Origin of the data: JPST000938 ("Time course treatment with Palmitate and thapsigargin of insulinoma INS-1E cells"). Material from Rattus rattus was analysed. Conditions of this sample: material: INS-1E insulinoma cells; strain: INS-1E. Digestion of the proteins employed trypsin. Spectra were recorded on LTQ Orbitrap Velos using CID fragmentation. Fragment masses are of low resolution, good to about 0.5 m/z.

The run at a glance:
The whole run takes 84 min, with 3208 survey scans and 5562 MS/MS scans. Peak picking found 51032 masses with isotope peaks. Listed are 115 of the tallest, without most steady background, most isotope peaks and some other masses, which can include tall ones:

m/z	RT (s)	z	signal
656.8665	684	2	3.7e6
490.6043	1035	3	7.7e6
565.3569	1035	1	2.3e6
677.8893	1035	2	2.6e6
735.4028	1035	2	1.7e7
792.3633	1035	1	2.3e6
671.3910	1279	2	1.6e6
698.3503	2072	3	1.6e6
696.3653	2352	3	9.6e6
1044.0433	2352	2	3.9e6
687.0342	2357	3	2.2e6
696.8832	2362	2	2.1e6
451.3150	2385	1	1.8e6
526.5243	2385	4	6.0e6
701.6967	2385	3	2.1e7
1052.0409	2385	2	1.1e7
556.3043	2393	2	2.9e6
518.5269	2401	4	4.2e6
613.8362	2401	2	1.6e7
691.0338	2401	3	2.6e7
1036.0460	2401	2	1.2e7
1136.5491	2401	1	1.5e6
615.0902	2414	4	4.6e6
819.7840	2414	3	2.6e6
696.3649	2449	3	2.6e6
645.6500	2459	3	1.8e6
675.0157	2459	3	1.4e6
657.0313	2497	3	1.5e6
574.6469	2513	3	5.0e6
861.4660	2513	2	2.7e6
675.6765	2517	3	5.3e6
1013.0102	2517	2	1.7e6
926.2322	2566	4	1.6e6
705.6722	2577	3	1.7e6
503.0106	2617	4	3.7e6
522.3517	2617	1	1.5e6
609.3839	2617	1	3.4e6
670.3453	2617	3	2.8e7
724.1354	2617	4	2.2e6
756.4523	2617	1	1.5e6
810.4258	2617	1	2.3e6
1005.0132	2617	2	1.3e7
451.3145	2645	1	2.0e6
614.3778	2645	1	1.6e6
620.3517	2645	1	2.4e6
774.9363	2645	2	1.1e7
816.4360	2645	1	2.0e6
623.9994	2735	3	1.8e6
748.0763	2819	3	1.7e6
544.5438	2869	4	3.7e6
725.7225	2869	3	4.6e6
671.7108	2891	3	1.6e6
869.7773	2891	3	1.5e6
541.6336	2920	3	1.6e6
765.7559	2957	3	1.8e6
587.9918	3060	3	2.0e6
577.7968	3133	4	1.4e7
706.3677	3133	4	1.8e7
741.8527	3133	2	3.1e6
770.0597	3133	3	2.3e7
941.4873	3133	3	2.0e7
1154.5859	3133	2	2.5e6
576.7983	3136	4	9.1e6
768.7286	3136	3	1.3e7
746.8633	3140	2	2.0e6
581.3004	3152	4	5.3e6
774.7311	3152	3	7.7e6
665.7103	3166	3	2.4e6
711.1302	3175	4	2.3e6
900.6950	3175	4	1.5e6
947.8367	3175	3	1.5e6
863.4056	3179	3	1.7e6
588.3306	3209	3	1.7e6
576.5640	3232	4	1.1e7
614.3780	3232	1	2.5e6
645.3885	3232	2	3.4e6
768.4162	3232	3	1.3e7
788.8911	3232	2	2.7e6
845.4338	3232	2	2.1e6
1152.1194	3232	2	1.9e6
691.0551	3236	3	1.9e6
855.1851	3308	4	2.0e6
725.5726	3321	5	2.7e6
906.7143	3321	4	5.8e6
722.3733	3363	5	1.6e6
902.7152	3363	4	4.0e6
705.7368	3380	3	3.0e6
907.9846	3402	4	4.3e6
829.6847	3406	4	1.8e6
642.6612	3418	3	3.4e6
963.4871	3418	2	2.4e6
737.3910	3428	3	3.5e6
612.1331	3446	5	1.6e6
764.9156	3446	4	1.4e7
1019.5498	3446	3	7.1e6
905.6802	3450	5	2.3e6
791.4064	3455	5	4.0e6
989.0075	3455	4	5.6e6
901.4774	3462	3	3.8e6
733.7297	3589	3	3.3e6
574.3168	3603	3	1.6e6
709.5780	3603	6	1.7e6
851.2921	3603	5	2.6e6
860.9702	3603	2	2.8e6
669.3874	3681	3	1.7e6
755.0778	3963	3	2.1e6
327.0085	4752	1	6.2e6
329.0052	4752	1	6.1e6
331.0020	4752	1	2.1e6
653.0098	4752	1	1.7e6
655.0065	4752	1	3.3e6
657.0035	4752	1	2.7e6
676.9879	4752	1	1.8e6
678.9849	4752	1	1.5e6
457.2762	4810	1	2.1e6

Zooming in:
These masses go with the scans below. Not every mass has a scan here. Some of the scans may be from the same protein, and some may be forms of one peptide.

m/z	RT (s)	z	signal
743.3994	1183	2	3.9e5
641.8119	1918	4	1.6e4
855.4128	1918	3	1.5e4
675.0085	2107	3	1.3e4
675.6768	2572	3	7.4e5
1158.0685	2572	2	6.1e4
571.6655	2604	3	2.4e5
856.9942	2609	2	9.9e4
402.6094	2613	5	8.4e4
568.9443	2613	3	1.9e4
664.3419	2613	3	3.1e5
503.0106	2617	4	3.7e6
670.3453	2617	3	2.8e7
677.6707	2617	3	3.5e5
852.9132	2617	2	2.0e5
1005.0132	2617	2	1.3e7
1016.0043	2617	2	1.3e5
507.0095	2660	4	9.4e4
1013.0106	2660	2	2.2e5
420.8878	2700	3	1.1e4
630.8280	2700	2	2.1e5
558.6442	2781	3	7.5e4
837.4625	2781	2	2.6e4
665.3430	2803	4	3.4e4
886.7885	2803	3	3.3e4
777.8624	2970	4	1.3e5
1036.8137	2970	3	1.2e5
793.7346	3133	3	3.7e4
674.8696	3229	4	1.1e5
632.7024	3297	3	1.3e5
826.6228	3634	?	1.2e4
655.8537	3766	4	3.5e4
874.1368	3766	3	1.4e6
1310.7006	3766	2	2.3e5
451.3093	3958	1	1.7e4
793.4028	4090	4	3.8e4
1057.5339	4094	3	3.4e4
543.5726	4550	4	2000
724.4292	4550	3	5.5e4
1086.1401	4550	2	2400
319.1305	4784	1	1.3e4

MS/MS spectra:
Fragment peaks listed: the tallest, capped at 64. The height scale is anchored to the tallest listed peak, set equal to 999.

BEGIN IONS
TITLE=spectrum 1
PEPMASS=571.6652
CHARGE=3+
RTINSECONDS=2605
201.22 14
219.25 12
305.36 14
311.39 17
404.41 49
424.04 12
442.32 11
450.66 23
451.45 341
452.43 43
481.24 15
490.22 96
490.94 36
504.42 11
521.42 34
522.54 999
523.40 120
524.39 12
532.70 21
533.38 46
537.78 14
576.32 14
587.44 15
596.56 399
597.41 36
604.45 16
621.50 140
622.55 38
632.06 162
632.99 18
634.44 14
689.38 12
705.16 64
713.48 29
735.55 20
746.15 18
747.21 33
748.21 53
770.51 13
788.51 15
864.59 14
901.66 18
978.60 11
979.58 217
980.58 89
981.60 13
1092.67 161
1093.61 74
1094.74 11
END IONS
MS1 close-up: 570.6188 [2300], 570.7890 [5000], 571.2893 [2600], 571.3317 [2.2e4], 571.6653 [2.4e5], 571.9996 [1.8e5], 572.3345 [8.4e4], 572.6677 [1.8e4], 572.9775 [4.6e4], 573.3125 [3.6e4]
Fragment assignments: y(1) (451.45) | y(2) (522.54) | y(3) (621.50) | b(1) (404.41) | b(2) (533.38) | b(4) (735.55) | b(5) (864.59) | b(6) (979.58) | b(7) (1092.67) | b(8)++ (596.56) | b(9)++ (632.06) | y(6)++ or b(6)++ (490.22) | y(1) 13C (452.43) | y(2) 13C (523.40) | y(3) 13C (622.55) | b(6) 13C (980.58) | b(7) 13C (1093.61)
Peptide: (+304.21)-VETTEDLVAK(+304.21) 0.99

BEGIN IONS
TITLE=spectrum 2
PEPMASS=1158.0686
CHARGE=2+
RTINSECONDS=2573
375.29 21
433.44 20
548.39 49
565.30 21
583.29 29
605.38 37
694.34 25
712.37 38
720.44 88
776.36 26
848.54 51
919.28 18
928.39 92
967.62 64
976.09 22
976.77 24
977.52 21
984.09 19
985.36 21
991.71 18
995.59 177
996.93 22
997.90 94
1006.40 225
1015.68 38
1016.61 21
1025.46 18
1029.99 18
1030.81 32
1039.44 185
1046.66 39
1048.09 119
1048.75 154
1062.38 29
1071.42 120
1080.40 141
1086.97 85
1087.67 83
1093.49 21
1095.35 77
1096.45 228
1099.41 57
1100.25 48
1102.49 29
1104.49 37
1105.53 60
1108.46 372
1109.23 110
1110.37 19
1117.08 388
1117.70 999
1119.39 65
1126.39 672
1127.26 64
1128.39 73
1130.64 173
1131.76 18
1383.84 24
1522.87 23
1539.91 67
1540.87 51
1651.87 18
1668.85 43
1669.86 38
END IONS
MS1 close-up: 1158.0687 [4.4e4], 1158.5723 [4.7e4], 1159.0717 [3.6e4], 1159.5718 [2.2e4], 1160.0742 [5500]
Fragment assignments: y(3) (375.29) | y(5) (605.38) | y(9) (1015.68) | y(14) (1539.91) | y(15) (1668.85) | y(17)++ (928.39) | y(18)++ (1006.40) | b(6) (776.36) | b(19)++ (1071.42) | y(14)-NH3 (1522.87) | y(15)-NH3 (1651.87) | b(10)-H2O (1126.39) | y(9) 13C (1016.61) | b(10)-H2O 13C (1127.26) | y(14) 13C (1540.87) | y(15) 13C (1669.86)
Peptide: (+42.01)-M(+15.99)DRGEEPLSARPALETESLR 0.90

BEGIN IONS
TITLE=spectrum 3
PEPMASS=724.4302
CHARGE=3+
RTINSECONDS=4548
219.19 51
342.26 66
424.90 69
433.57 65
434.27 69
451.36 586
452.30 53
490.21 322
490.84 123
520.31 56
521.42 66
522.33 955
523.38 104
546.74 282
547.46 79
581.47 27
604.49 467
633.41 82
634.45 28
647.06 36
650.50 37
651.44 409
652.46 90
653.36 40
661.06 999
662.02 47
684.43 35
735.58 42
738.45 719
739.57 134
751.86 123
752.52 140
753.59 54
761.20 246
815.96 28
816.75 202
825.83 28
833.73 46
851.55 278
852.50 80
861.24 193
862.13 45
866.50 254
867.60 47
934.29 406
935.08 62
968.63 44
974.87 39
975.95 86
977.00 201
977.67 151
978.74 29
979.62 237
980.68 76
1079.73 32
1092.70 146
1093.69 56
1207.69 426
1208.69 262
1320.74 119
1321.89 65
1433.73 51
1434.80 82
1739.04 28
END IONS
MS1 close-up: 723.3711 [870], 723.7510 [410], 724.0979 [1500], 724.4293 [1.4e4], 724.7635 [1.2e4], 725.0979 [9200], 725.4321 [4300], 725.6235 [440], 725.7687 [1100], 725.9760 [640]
Fragment assignments: y(1) (451.36) | y(2) (522.33) | y(3) (651.44) | y(4) (738.45) | y(5) (851.55) | y(7) (1079.73) | b(1) (434.27) | b(2) (581.47) | b(5) (866.50) | b(6) (979.62) | b(7) (1092.70) | b(7)++ (546.74) | b(8) (1207.69) | b(8)++ (604.49) | b(9) (1320.74) | b(9)++ (661.06) | b(11)++ (761.20) | b(13)++ (861.24) | y(3)-H2O (633.41) | b(12)-H2O++ (816.75) | y(1) 13C (452.30) | y(2) 13C (523.38) | y(4) 13C (739.57) | y(5) 13C (852.50) | b(5) 13C (867.60) | b(6) 13C (980.68) | b(7) 13C (1093.69) | b(8) 13C (1208.69) | b(9) 13C (1321.89)
Peptide: (+304.21)-EFATLIIDILSEAK(+304.21) 0.99

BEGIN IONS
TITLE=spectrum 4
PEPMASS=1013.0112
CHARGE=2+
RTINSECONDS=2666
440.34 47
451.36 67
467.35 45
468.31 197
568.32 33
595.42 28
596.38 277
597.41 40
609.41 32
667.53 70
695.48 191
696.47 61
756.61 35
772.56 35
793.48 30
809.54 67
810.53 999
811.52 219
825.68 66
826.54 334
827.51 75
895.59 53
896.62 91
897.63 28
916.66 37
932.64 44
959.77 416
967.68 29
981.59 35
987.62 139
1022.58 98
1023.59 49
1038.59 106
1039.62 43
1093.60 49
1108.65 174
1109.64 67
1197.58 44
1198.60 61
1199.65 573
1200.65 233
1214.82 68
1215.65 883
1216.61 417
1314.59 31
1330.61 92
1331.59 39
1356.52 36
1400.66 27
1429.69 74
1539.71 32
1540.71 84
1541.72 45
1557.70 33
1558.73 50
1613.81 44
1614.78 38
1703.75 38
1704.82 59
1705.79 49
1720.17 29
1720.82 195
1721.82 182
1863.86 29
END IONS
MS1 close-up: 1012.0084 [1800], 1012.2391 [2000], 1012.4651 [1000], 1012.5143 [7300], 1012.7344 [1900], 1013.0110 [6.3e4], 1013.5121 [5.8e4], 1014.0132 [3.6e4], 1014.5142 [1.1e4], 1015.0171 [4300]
Fragment assignments: y(1) (451.36) | y(3) (609.41) | y(4) (756.61) | y(5) (916.66) | y(6) (987.62) | y(8) (1215.65) | y(9) (1330.61) | y(10) (1429.69) | b(1) (468.31) | b(2) (596.38) | b(3) (695.48) | b(4) (810.53) | b(6) (1038.59) | y(8)-H2O (1197.58) | y(8)-NH3 (1198.60) | y(11)-H2O (1539.71) | y(11)-NH3 (1540.71) | b(4)-NH3 (793.48) | a(1) (440.34) | a(2) (568.32) | a(3) (667.53) | a(5) (895.59) | b(2) 13C (597.41) | b(3) 13C (696.47) | b(4) 13C (811.52) | b(6) 13C (1039.62) | y(8) 13C (1216.61) | y(9) 13C (1331.59) | y(11)-NH3 13C (1541.72)
Peptide: (+304.21)-YQVDP(+15.99)DAC(+57.02)FSAK(+304.21) 0.75

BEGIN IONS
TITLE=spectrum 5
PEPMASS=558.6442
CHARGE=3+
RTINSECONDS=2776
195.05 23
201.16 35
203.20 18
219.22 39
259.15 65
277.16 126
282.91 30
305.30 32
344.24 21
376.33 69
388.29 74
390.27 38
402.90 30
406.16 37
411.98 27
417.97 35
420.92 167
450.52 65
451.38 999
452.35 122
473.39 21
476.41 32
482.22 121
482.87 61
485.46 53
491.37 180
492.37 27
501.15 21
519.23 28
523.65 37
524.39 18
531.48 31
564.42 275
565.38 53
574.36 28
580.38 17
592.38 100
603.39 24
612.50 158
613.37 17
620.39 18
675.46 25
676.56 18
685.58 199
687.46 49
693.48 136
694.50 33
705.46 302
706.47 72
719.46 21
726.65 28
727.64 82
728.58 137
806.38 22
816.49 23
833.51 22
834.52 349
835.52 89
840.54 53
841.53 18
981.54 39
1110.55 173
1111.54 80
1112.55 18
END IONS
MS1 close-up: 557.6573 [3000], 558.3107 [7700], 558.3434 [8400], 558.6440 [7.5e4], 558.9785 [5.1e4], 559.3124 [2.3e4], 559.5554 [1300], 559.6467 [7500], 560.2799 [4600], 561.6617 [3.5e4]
Fragment assignments: y(1) (451.38) | y(2) (564.42) | y(2)++ (282.91) | y(3) (693.48) | y(4) (840.54) | y(4)++ (420.92) | y(5)++ (485.46) | b(1) (376.33) | b(2) (491.37) | b(4) (705.46) | b(5) (834.52) | b(5)++ (417.97) | b(6) (981.54) | b(7) (1110.55) | b(8)++ (612.50) | y(3)-H2O (675.46) | b(2)-H2O (473.39) | b(3)-H2O (574.36) | b(4)-H2O (687.46) | b(4)-H2O++ (344.24) | b(5)-H2O (816.49) | b(6)-H2O++ (482.22) | b(8)-H2O++ (603.39) | b(3) or y(7)++ (592.38) | y(1) 13C (452.35) | b(2) 13C (492.37) | y(2) 13C (565.38) | y(3) 13C (694.50) | b(4) 13C (706.47) | b(5) 13C (835.52) | y(4) 13C (841.53) | b(7) 13C (1111.54)
Peptide: (+304.21)-ADTLEM(+15.99)ELK(+304.21) 0.99

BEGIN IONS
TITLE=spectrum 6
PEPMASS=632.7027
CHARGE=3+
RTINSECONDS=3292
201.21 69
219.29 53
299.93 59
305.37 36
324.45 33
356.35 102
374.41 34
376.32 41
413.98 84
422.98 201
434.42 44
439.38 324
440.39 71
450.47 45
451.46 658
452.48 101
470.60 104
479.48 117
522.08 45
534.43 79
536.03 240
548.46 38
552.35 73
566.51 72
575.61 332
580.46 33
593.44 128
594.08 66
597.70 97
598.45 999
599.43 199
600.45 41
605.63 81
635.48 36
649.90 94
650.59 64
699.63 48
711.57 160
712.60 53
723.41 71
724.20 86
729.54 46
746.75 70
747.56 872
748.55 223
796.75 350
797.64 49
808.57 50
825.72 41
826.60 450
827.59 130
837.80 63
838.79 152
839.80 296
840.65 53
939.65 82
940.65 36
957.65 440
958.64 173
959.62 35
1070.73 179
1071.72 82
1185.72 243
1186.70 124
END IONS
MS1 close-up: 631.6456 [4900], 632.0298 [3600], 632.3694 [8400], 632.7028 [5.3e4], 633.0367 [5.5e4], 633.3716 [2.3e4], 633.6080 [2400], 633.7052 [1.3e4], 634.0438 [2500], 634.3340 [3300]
Fragment assignments: y(1) (451.46) | y(2) (598.45) | y(2)++ (299.93) | y(3) (711.57) | y(3)++ (356.35) | y(4) (826.60) | y(5) (939.65) | y(7)++ (575.61) | b(4) (747.56) | b(5)++ (422.98) | b(6) (957.65) | b(6)++ (479.48) | b(7) (1070.73) | b(7)++ (536.03) | b(8) (1185.72) | b(8)++ (593.44) | b(9)++ (649.90) | y(2)-H2O (580.46) | y(4)-H2O (808.57) | y(7)-H2O++ (566.51) | b(4)-H2O (729.54) | y(4)++ or b(5)-H2O++ (413.98) | y(5)++ or b(6)-H2O++ (470.60) | y(1) 13C (452.48) | y(2) 13C (599.43) | y(3) 13C (712.60) | b(4) 13C (748.55) | y(4) 13C (827.59) | y(5) 13C (940.65) | b(6) 13C (958.64) | b(7) 13C (1071.72) | b(8) 13C (1186.70)
Peptide: (+304.21)-EAELPLIDLM(+15.99)K(+304.21) 0.99

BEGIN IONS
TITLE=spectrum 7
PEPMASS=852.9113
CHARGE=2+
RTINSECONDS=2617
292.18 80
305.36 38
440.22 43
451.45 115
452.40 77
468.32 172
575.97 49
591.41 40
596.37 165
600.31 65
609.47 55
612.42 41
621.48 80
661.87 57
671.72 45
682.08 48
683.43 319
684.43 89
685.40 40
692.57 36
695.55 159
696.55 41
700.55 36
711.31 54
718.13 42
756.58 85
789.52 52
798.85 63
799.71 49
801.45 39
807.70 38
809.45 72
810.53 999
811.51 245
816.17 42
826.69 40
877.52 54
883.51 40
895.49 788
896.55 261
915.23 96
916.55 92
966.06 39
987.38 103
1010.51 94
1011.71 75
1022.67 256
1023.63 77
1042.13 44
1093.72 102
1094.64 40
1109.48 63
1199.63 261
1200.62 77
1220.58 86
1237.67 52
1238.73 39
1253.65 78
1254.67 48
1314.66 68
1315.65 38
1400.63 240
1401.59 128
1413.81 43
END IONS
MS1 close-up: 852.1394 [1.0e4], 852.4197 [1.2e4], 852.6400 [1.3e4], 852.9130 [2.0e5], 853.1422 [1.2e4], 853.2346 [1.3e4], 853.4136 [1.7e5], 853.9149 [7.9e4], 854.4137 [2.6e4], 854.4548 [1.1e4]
Fragment assignments: y(1) (451.45) | y(3) (609.47) | y(4) (756.58) | y(5) (916.55) | y(6) (987.38) | y(8) (1199.63) | y(8)++ (600.31) | y(9) (1314.66) | y(10) (1413.81) | b(2) (292.18) | b(7) (789.52) | b(11)-NH3 (1237.67) | y(8) 13C (1200.62) | b(11)-NH3 13C (1238.73) | y(9) 13C (1315.65)
Peptide: YQVDPDAC(+57.02)FSAK(+304.21) 0.90

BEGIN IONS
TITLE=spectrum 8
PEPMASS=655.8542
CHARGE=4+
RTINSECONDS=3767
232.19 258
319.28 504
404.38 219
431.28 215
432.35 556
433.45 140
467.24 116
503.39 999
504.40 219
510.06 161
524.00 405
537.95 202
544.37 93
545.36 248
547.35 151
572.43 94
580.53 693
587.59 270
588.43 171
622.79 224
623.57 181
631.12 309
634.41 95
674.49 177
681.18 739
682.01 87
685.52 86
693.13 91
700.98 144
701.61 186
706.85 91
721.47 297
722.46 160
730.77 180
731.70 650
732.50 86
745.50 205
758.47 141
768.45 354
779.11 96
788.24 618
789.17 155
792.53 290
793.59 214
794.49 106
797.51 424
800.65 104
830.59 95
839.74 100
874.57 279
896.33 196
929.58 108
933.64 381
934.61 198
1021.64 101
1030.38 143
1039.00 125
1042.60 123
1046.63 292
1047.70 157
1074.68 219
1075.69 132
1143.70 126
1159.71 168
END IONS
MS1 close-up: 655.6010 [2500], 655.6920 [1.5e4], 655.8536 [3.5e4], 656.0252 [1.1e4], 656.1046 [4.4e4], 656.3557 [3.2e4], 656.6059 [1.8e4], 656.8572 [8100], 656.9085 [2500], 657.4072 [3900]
Fragment assignments: y(2) (232.19) | y(3) (319.28) | y(4) (432.35) | y(5) (545.36) | y(6) (674.49) | y(7) (745.50) | y(8) (874.57) | y(9) (1021.64) | y(12)++ (681.18) | y(13)++ (731.70) | y(14)++ (788.24) | b(1) (404.38) | b(2) (503.39) | b(6) (933.64) | b(7) (1046.63) | b(7)++ (524.00) | b(8) (1159.71) | b(8)++ (580.53) | b(9)++ (631.12) | a(3) (572.43) | b(12)++ or b(5)-H2O (800.65) | y(4) 13C (433.45) | b(2) 13C (504.40) | b(6) 13C (934.61) | b(7) 13C (1047.70)
Peptide: (+304.21)-VVPM(+15.99)ADIITPNQFEAELLSGR 0.99

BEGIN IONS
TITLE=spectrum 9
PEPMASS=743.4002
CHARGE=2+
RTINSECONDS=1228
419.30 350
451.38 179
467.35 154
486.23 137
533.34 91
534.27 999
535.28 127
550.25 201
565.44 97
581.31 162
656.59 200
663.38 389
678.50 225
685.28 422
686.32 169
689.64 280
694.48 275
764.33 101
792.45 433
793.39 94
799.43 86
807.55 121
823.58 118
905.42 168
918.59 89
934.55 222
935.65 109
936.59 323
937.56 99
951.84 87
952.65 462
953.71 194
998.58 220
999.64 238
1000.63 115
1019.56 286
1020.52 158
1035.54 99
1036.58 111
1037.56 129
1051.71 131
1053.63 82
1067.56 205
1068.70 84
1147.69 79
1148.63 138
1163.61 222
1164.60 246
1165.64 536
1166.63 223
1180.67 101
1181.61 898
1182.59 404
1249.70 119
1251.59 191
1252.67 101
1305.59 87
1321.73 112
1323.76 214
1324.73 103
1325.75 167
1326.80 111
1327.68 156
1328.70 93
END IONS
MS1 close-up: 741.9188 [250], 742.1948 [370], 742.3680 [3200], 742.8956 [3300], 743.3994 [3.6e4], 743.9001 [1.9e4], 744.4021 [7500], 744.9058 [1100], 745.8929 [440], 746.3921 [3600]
Fragment assignments: none made
Peptide: no reliable match

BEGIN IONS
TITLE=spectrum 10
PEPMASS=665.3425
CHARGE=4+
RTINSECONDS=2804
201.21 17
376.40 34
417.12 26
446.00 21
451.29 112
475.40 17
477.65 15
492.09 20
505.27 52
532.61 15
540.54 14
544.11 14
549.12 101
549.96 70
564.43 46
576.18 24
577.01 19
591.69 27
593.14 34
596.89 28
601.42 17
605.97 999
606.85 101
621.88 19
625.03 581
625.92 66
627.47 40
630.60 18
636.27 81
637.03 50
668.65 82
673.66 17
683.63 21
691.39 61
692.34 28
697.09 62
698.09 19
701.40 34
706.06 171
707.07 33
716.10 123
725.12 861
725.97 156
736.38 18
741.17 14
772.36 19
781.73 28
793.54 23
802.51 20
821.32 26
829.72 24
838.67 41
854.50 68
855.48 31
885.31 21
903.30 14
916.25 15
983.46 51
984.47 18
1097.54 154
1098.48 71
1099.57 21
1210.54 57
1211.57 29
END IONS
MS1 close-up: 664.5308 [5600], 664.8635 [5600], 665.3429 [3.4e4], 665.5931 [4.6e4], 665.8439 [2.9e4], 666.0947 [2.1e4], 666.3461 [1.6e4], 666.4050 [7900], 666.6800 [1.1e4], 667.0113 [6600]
Fragment assignments: y(1) (451.29) | y(2) (564.43) | y(3) (701.40) | y(4) (802.51) | y(8)++ (625.03) | y(9)++ (668.65) | y(10)++ (725.12) | y(11)++ (781.73) | y(12)++ (838.67) | b(1) (376.40) | b(2) (505.27) | b(4) (691.39) | b(5) (854.50) | b(6) (983.46) | b(7) (1097.54) | b(7)++ (549.12) | b(8) (1210.54) | b(8)++ (605.97) | b(10)++ (706.06) | y(10)-H2O++ (716.10) | b(4) 13C (692.34) | b(6) 13C (984.47) | b(7) 13C (1098.48) | b(8) 13C (1211.57)
Peptide: (+304.21)-AEEGYENLLSPSDM(+15.99)THIK(+304.21) 0.99

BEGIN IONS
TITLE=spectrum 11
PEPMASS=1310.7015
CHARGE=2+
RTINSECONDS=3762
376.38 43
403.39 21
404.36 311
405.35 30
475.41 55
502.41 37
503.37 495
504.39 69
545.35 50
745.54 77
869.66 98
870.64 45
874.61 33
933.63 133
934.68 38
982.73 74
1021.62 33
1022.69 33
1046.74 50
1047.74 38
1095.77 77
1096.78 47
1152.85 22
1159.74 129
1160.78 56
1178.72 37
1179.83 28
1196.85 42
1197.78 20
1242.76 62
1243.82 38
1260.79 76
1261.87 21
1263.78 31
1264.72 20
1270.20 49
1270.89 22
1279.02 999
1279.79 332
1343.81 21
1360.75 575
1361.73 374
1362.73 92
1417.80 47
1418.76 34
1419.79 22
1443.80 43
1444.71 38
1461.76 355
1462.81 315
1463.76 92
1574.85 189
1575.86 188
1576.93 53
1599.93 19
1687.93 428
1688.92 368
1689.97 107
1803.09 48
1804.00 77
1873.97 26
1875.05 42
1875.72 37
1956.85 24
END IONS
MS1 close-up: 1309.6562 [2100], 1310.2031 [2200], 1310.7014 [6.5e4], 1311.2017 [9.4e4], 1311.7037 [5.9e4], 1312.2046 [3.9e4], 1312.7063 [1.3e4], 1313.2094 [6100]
Same neutral mass as scan 8, at another charge and at about the same time. Shared peaks include scan 8's b(2), b(6), b(7), b(8), y(5), y(7), y(8) and y(9).
Fragment assignments: y(5) (545.35) | y(7) (745.54) | y(8) (874.61) | y(9) (1021.62) | y(11) (1263.78) | y(12) (1360.75) | y(13) (1461.76) | y(14) (1574.85) | y(15) (1687.93) | y(16) (1803.09) | y(17) (1873.97) | b(1) (404.36) | b(2) (503.37) | b(6) (933.63) | b(7) (1046.74) | b(8) (1159.74) | b(9) (1260.79) | b(12) (1599.93) | y(12)-NH3 (1343.81) | y(13)-H2O (1443.80) | b(9)-H2O (1242.76) | a(1) (376.38) | a(2) (475.41) | b(1) 13C (405.35) | b(2) 13C (504.39) | b(6) 13C (934.68) | b(7) 13C (1047.74) | b(8) 13C (1160.78) | b(9)-H2O 13C (1243.82) | b(9) 13C (1261.87) | y(11) 13C (1264.72) | y(12) 13C (1361.73) | y(13) 13C (1462.81) | y(14) 13C (1575.86) | y(15) 13C (1688.92)
Peptide: (+304.21)-VVPM(+15.99)ADIITPNQFEAELLSGR 0.99

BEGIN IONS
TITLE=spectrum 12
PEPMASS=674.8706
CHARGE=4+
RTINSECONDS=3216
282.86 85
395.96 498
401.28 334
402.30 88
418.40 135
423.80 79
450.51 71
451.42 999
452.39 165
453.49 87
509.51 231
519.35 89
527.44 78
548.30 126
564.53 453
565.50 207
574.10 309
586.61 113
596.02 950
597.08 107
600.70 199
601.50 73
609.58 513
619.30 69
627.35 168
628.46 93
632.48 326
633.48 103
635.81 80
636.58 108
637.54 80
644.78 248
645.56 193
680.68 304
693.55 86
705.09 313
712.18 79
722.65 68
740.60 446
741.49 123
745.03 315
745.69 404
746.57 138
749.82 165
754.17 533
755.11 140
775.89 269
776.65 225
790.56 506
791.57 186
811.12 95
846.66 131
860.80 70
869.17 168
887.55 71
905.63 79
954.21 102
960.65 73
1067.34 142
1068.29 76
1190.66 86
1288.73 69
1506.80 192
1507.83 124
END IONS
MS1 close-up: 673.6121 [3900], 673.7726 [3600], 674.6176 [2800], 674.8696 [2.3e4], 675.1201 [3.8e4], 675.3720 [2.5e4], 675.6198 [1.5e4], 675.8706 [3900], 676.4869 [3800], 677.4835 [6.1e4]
Fragment assignments: y(1) (451.42) | y(2) (564.53) | y(2)++ (282.86) | y(3) (693.55) | y(4) (790.56) | y(4)++ (395.96) | y(5) (905.63) | y(8) (1190.66) | y(8)++ (596.02) | y(10)++ (705.09) | y(11)++ (740.60) | y(12)++ (775.89) | y(14)++ (869.17) | b(1) (418.40) | b(2) (519.35) | b(3) (632.48) | b(4) (745.69) | b(5) (846.66) | b(5)++ (423.80) | b(6) (960.65) | b(7)++ (509.51) | b(8)++ (574.10) | b(9)++ (609.58) | b(10) (1288.73) | b(10)++ (644.78) | b(11)++ (680.68) | b(12) (1506.80) | b(12)++ (754.17) | b(16)++ (954.21) | b(18)++ (1067.34) | b(12)-H2O++ (745.03) | y(1) 13C (452.39) | y(2) 13C (565.50) | b(3) 13C (633.48) | b(4) 13C (746.57) | y(4) 13C (791.57) | b(12) 13C (1507.83)
Peptide: (+304.21)-LTILTNGEAAAM(+15.99)PSTDPELK(+304.21) 0.99

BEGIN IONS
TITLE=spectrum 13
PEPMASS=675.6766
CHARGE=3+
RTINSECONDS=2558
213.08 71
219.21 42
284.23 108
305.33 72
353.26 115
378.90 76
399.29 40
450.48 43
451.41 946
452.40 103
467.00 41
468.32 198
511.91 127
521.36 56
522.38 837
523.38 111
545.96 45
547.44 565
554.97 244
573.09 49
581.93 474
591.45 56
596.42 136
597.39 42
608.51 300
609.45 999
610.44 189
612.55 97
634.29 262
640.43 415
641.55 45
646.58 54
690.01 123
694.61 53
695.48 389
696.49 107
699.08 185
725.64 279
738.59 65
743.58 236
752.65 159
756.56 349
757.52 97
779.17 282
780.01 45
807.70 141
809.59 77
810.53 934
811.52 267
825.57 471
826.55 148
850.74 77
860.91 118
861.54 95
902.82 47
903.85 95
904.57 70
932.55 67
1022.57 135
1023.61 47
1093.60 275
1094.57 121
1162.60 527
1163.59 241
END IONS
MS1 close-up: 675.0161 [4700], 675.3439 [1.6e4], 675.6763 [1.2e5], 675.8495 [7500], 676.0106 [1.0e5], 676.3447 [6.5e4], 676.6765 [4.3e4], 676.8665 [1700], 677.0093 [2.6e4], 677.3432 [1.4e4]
Fragment assignments: none made
Peptide: no confident match

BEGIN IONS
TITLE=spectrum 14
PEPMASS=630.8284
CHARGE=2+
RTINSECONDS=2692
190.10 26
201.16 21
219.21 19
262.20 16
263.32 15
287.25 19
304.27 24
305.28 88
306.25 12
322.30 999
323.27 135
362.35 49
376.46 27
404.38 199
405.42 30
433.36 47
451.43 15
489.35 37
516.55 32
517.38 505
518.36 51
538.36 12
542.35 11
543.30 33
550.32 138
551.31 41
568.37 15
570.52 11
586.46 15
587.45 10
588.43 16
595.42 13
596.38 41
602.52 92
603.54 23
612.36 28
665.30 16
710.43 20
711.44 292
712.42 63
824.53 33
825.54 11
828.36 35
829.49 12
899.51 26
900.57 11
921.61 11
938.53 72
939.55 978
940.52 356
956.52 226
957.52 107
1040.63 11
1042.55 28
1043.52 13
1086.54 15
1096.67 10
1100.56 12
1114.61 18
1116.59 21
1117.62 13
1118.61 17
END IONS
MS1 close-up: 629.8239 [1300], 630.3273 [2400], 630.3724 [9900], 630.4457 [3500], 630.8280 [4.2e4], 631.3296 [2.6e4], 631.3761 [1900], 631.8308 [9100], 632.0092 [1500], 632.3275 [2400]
Fragment assignments: y(2) (322.30) | y(4) (550.32) | y(6) (828.36) | y(7) (899.51) | b(1) (362.35) | b(2) (433.36) | b(3) (596.38) | b(4) (711.44) | b(5) (824.53) | b(6) (939.55) | y(2)-H2O (304.27) | y(2)-NH3 (305.28) | y(4) 13C (551.31) | b(4) 13C (712.42) | b(5) 13C (825.54) | y(6) 13C (829.49) | y(7) 13C (900.57) | b(6) 13C (940.52)
Peptide: (+304.21)-GAYDLDFR 0.99

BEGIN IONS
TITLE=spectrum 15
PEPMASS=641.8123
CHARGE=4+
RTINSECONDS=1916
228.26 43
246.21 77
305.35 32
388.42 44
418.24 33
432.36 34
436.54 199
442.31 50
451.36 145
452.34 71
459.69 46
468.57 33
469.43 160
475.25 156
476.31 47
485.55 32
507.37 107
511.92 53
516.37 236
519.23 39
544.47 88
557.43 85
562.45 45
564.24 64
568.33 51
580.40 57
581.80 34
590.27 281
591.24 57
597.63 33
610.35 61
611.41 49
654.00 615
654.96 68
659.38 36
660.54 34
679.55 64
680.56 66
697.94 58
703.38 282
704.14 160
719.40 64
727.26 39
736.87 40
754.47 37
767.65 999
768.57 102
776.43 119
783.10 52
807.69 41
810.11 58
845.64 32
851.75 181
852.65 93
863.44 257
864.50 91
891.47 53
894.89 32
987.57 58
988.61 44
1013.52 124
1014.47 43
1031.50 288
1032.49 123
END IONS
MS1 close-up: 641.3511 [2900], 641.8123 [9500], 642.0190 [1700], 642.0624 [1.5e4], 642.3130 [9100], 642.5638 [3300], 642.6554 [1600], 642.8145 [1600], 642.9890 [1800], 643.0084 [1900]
Fragment assignments: y(2) (246.21) | y(4) (418.24) | y(5) (475.25) | y(6) (590.27) | y(7) (719.40) | y(8) (776.43) | y(9) (863.44) | y(9)++ (432.36) | y(11) (1031.50) | y(11)++ (516.37) | y(12)++ (580.40) | b(3) (727.26) | b(5)++ (654.00) | b(6)++ (703.38) | b(7)++ (767.65) | b(9)++ (851.75) | y(11)-H2O (1013.52) | y(11)-H2O++ (507.37) | y(5) 13C (476.31) | y(6) 13C (591.24) | y(9) 13C (864.50) | y(11) 13C (1032.49)
Peptide: (+304.21)-M(+15.99)DC(+57.02)FK(+304.21)VQPASGEN(+0.98)GGDAR 0.98

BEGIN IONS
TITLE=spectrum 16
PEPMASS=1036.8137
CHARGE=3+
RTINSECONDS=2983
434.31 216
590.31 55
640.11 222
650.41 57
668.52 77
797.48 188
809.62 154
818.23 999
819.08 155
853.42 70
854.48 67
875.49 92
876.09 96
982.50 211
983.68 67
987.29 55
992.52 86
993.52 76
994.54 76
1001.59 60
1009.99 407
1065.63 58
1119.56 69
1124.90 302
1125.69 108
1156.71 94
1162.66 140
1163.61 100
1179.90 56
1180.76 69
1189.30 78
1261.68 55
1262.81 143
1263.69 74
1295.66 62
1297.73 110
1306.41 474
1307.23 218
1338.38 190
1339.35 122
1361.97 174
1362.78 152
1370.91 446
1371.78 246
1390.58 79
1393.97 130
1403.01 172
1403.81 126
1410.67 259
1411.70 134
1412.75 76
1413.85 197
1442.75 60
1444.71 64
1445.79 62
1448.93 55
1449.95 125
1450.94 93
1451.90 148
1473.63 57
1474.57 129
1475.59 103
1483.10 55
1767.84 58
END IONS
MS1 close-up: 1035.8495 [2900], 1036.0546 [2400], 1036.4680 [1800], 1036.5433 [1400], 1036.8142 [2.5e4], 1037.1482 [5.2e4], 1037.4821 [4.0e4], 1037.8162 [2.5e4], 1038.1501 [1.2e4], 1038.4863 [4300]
Fragment assignments: y(10)++ (590.31) | y(11)++ (640.11) | y(14)++ (818.23) | y(15)++ (875.49) | y(20)++ (1156.71) | y(23)++ (1338.38) | b(1) (434.31) | b(3) (668.52) | b(4) (797.48) | b(6) (982.50) | b(10) (1474.57) | y(8)-NH3 (992.52) | y(10)-NH3 (1162.66) | y(11)-NH3 (1261.68) | b(3)-H2O (650.41) | b(6) 13C (983.68) | y(10)-NH3 13C (1163.61) | b(10) 13C (1475.59)
Peptide: (+304.21)-ESFEGQM(+15.99)TEDNIEVGIC(+57.02)NEAGFRR 0.90

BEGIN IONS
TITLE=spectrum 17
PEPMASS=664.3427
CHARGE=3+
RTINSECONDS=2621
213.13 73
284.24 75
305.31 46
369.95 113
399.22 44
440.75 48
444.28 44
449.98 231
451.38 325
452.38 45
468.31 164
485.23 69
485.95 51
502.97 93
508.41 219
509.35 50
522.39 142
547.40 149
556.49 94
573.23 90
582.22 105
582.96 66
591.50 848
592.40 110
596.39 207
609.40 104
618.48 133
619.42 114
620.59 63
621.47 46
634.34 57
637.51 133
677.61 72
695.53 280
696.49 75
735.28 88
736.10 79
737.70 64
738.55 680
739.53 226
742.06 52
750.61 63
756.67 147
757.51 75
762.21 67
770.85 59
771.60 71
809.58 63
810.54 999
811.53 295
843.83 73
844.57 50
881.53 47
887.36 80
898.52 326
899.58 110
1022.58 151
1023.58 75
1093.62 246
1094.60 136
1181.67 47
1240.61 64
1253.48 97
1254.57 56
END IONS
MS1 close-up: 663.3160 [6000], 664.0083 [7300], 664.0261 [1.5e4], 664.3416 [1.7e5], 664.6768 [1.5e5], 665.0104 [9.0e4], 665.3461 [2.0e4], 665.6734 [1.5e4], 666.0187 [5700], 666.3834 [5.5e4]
Fragment assignments: none made
Peptide: no reliable match

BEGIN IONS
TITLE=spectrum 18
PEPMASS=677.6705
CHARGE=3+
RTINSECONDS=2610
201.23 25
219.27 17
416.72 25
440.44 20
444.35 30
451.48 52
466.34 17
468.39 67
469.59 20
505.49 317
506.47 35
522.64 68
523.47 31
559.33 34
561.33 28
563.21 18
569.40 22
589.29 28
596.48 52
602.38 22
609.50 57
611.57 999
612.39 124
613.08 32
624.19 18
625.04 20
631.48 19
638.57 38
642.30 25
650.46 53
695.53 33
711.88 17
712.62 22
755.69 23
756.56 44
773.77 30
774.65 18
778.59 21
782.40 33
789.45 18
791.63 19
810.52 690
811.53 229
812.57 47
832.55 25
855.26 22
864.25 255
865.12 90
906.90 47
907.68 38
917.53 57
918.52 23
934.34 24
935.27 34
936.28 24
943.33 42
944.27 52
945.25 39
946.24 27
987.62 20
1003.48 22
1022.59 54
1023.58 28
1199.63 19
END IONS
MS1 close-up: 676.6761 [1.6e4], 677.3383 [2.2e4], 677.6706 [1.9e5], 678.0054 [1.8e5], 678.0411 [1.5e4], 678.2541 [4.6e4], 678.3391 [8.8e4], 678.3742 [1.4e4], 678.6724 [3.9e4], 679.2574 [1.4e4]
Against scan 7, the neutral mass is about 326.18 Da heavier. Shared peaks include scan 7's y(1), y(3), y(4) and y(6).
Fragment assignments: y(1) (451.48) | y(3) (609.50) | y(4) (756.56) | y(6) (987.62) | y(8)++ (611.57) | b(1) (468.39) | b(2) (596.48) | b(3) (695.53) | b(4) (810.52) | b(8)++ (638.57) | y(2)-NH3 (505.49) | a(1) (440.44) | y(2)-NH3 13C (506.47) | b(4) 13C (811.53)
Peptide: (+304.21)-YQVDPDAC(+57.02)FSAK(+304.21), carrying a sodium ion in place of a proton (+21.982 Da) at an undetermined site 0.90

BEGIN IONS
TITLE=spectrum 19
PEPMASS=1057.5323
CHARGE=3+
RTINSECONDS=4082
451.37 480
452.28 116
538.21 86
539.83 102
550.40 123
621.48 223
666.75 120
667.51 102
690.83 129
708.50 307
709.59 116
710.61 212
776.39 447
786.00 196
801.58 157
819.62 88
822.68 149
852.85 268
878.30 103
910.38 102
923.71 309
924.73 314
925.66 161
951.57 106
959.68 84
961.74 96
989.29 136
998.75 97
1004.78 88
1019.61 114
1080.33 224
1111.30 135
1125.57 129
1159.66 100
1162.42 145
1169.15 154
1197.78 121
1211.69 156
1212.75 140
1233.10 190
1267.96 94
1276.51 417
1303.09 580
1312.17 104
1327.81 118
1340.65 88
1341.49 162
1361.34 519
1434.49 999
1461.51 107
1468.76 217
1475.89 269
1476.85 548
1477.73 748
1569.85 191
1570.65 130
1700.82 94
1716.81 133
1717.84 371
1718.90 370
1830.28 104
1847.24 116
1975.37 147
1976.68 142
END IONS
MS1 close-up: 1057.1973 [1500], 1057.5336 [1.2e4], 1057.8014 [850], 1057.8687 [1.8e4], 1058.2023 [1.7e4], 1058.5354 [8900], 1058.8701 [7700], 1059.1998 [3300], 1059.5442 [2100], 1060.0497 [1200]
Fragment assignments: y(1) (451.37) | y(2) (550.40) | y(3) (621.48) | y(4) (708.50) | y(11)++ (801.58) | y(16)++ (1111.30) | b(7) (1211.69) | b(8) (1340.65) | b(9) (1468.76) | b(10) (1569.85) | b(11) (1716.81) | y(5)-NH3 (819.62) | y(7)-NH3 (1019.61) | b(10)-H2O++ (776.39) | b(12)++ or y(6) (923.71) | y(1) 13C (452.28) | y(4) 13C (709.59) | b(7) 13C (1212.75)
Peptide: (+304.21)-LQEFQNFEQTFEEC(+57.02)ISQSAVK(+304.21) 0.99

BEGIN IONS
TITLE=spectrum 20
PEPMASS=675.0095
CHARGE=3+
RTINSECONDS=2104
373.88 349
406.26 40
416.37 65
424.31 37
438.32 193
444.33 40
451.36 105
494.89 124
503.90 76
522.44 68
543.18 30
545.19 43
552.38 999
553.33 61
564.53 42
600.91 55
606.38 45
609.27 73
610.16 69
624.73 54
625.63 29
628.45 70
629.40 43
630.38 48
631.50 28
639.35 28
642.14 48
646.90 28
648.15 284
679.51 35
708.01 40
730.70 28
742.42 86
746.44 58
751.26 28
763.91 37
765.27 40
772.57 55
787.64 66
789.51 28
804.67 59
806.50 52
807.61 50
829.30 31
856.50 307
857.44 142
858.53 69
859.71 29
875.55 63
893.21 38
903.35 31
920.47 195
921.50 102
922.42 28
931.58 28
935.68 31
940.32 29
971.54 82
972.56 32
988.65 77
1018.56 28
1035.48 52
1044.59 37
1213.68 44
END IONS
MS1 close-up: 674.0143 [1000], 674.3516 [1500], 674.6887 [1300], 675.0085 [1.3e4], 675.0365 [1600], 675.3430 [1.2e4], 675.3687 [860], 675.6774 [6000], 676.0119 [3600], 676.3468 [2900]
Fragment assignments: y(3) (416.37) | y(6) (806.50) | y(7) (920.47) | y(8) (1035.48) | y(10)++ (639.35) | b(4) (746.44) | b(4)++ (373.88) | b(5) (875.55) | b(5)++ (438.32) | b(6) (988.65) | b(6)++ (494.89) | b(7)++ (552.38) | b(6)-NH3 (971.54) | y(7) 13C (921.50) | b(6)-NH3 13C (972.56)
Peptide: (+304.21)-RIGDELDNNM(+15.99)ELQR 0.99

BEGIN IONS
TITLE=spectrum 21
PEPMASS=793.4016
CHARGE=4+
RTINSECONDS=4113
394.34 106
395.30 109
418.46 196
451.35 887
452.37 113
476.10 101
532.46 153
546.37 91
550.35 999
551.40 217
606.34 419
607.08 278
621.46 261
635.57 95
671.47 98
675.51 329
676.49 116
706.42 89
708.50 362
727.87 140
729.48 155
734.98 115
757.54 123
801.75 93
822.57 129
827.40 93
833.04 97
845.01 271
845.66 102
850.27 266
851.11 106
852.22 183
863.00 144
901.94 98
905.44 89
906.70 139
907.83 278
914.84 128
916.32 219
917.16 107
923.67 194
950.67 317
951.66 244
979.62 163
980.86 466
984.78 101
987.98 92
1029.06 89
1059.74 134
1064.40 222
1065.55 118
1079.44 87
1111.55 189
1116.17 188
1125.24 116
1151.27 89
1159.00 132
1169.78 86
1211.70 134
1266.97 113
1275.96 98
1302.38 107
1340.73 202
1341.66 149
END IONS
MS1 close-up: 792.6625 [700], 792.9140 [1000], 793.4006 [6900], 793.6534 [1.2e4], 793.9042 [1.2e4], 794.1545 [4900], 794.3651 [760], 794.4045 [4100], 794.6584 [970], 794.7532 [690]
Same neutral mass as scan 19, at another charge. Recurring here: that scan's b(7), b(8), y(1), y(2), y(3), y(4) and y(11)++.
Fragment assignments: y(1) (451.35) | y(2) (550.35) | y(3) (621.46) | y(4) (708.50) | y(10)++ (727.87) | y(11)++ (801.75) | y(12)++ (852.22) | y(13)++ (916.32) | y(14)++ (980.86) | b(1) (418.46) | b(2) (546.37) | b(3) (675.51) | b(4) (822.57) | b(5) (950.67) | b(7) (1211.70) | b(7)++ (606.34) | b(8) (1340.73) | b(13)++ (987.98) | b(18)++ (1275.96) | y(2)-H2O (532.46) | b(19)-H2O++ (1302.38) | y(6) or b(12)++ (923.67) | y(1) 13C (452.37) | y(2) 13C (551.40) | b(3) 13C (676.49) | b(5) 13C (951.66) | b(8) 13C (1341.66)
Peptide: (+304.21)-LQEFQNFEQTFEEC(+57.02)ISQSAVK(+304.21) 0.99

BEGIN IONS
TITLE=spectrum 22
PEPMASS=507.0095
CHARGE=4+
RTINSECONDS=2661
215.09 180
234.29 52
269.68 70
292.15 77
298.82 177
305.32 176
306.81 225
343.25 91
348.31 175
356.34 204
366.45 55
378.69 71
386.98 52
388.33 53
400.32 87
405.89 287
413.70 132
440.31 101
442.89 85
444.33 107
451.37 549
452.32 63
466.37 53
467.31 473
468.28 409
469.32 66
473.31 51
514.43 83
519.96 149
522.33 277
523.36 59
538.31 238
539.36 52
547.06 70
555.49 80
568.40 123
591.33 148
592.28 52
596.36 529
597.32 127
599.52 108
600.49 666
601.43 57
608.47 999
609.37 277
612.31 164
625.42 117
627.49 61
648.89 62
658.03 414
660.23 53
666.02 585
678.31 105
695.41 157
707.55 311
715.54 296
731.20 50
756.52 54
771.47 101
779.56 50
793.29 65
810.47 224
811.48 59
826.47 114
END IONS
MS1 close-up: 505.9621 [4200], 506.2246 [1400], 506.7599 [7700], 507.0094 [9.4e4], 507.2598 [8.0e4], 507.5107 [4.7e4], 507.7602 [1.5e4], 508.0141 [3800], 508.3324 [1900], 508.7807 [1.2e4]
Against scan 7, this peptide measures about 320.20 Da heavier. The peaks in common include that scan's y(1), y(3) and y(4).
Fragment assignments: y(1) (451.37) | y(2) (522.33) | y(3) (609.37) | y(3)++ (305.32) | y(4) (756.52) | y(8)++ (608.47) | y(9)++ (666.02) | y(10)++ (715.54) | b(2) (596.36) | b(3) (695.41) | b(4) (810.47) | b(6)++ (519.96) | b(7)++ (555.49) | a(1) (440.31) | a(2) (568.40) | y(1) 13C (452.32) | y(2) 13C (523.36) | b(2) 13C (597.32) | b(4) 13C (811.48)
Peptide: (+304.21)-YQVDP(+15.99)DAC(+57.02)FSAK(+304.21) 0.70

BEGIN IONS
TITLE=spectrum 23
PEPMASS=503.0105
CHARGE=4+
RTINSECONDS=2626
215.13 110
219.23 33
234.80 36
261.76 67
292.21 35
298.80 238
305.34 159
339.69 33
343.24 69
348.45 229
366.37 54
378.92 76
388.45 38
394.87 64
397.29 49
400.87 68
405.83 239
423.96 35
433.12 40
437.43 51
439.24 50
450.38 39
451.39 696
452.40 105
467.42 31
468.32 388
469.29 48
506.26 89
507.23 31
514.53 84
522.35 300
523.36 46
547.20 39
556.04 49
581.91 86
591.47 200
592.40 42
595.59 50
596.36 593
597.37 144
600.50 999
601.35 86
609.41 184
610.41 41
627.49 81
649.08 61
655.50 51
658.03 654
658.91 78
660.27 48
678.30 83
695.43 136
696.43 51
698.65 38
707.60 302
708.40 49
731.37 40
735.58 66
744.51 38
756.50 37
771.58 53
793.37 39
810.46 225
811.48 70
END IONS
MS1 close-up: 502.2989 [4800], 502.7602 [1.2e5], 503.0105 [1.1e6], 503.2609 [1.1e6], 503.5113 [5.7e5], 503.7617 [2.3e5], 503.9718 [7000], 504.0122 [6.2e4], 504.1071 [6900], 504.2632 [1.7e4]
Against scan 7, this peptide measures about 304.20 Da heavier. The peaks in common include that scan's y(1), y(3), y(4) and y(8)++. Moved by the same mass: that scan's b(2) to 596.36.
Fragment assignments: y(1) (451.39) | y(2) (522.35) | y(3) (609.41) | y(3)++ (305.34) | y(4) (756.50) | y(8)++ (600.50) | y(9)++ (658.03) | y(10)++ (707.60) | b(1) (468.32) | b(2) (596.36) | b(2)++ (298.80) | b(3) (695.43) | b(3)++ (348.45) | b(4) (810.46) | b(4)++ (405.83) | b(8)++ (627.49) | y(8)-H2O++ or y(3)-H2O (591.47) | y(1) 13C (452.40) | b(1) 13C (469.29) | y(2) 13C (523.36) | b(2) 13C (597.37) | y(3) 13C (610.41) | b(3) 13C (696.43) | b(4) 13C (811.48)
Peptide: (+304.21)-YQVDPDAC(+57.02)FSAK(+304.21) 0.99

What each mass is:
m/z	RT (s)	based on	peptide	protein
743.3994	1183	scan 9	no label	-
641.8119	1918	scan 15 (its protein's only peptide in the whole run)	(+304.21)-M(+15.99)DC(+57.02)FK(+304.21)VQPASGEN(+0.98)GGDAR	Osbp (rests on one peptide)
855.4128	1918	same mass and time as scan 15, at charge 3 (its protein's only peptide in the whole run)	(+304.21)-M(+15.99)DC(+57.02)FK(+304.21)VQPASGEN(+0.98)GGDAR	Osbp (rests on one peptide)
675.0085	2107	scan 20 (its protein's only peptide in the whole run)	(+304.21)-RIGDELDNNM(+15.99)ELQR	Apoptosis regulator BAX (A6JB36) (rests on one peptide)
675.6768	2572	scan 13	no label	-
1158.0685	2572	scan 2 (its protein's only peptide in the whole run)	(+42.01)-M(+15.99)DRGEEPLSARPALETESLR	Ratsg2 (rests on one peptide)
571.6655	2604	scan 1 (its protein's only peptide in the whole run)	(+304.21)-VETTEDLVAK(+304.21)	Etfb (rests on one peptide)
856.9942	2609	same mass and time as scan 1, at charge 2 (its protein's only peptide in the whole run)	(+304.21)-VETTEDLVAK(+304.21)	Etfb (rests on one peptide)
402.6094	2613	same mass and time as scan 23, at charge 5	(+304.21)-YQVDPDAC(+57.02)FSAK(+304.21)	Vdac1
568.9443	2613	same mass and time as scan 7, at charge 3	YQVDPDAC(+57.02)FSAK(+304.21)	Vdac1
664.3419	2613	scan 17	no label	-
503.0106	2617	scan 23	(+304.21)-YQVDPDAC(+57.02)FSAK(+304.21)	Vdac1
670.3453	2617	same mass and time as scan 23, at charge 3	(+304.21)-YQVDPDAC(+57.02)FSAK(+304.21)	Vdac1
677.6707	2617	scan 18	(+304.21)-YQVDPDAC(+57.02)FSAK(+304.21) with a sodium ion in place of a proton (+21.982 Da); the site is not settled	Vdac1
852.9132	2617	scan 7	YQVDPDAC(+57.02)FSAK(+304.21)	Vdac1
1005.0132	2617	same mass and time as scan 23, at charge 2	(+304.21)-YQVDPDAC(+57.02)FSAK(+304.21)	Vdac1
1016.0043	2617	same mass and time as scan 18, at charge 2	(+304.21)-YQVDPDAC(+57.02)FSAK(+304.21) with a sodium ion in place of a proton (+21.982 Da) (unlocalised)	Vdac1
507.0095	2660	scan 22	(+304.21)-YQVDP(+15.99)DAC(+57.02)FSAK(+304.21) (uncertain)	Vdac1, if the peptide is right
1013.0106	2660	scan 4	(+304.21)-YQVDP(+15.99)DAC(+57.02)FSAK(+304.21) (uncertain)	Vdac1, if the peptide is right
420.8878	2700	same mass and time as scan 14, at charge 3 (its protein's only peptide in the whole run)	(+304.21)-GAYDLDFR	Rbm6 (rests on one peptide)
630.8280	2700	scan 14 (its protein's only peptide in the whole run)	(+304.21)-GAYDLDFR	Rbm6 (rests on one peptide)
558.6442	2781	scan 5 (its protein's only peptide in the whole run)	(+304.21)-ADTLEM(+15.99)ELK(+304.21)	Mad1l1 (rests on one peptide)
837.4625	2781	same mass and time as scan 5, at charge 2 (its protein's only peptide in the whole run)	(+304.21)-ADTLEM(+15.99)ELK(+304.21)	Mad1l1 (rests on one peptide)
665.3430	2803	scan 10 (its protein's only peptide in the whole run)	(+304.21)-AEEGYENLLSPSDM(+15.99)THIK(+304.21)	Lrpap1 (rests on one peptide)
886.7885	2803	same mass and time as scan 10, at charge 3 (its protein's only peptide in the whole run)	(+304.21)-AEEGYENLLSPSDM(+15.99)THIK(+304.21)	Lrpap1 (rests on one peptide)
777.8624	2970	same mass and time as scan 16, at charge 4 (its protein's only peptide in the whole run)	(+304.21)-ESFEGQM(+15.99)TEDNIEVGIC(+57.02)NEAGFRR	Psma2 (rests on one peptide)
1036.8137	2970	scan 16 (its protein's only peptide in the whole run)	(+304.21)-ESFEGQM(+15.99)TEDNIEVGIC(+57.02)NEAGFRR	Psma2 (rests on one peptide)
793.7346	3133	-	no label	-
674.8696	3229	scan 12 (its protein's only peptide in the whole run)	(+304.21)-LTILTNGEAAAM(+15.99)PSTDPELK(+304.21)	Ddx18 (rests on one peptide)
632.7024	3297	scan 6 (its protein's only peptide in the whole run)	(+304.21)-EAELPLIDLM(+15.99)K(+304.21)	Ep400 (rests on one peptide)
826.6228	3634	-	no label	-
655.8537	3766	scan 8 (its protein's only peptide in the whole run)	(+304.21)-VVPM(+15.99)ADIITPNQFEAELLSGR	Pdxk (rests on one peptide)
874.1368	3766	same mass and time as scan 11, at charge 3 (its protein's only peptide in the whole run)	(+304.21)-VVPM(+15.99)ADIITPNQFEAELLSGR	Pdxk (rests on one peptide)
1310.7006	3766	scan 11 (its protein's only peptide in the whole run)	(+304.21)-VVPM(+15.99)ADIITPNQFEAELLSGR	Pdxk (rests on one peptide)
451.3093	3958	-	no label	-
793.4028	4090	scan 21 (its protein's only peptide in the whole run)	(+304.21)-LQEFQNFEQTFEEC(+57.02)ISQSAVK(+304.21)	Mfn1 (rests on one peptide)
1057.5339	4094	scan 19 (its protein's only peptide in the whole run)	(+304.21)-LQEFQNFEQTFEEC(+57.02)ISQSAVK(+304.21)	Mfn1 (rests on one peptide)
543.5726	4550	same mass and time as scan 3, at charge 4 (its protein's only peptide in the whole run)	(+304.21)-EFATLIIDILSEAK(+304.21)	Git1 (rests on one peptide)
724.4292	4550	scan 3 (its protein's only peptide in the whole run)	(+304.21)-EFATLIIDILSEAK(+304.21)	Git1 (rests on one peptide)
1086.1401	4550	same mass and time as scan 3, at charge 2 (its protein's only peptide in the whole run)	(+304.21)-EFATLIIDILSEAK(+304.21)	Git1 (rests on one peptide)
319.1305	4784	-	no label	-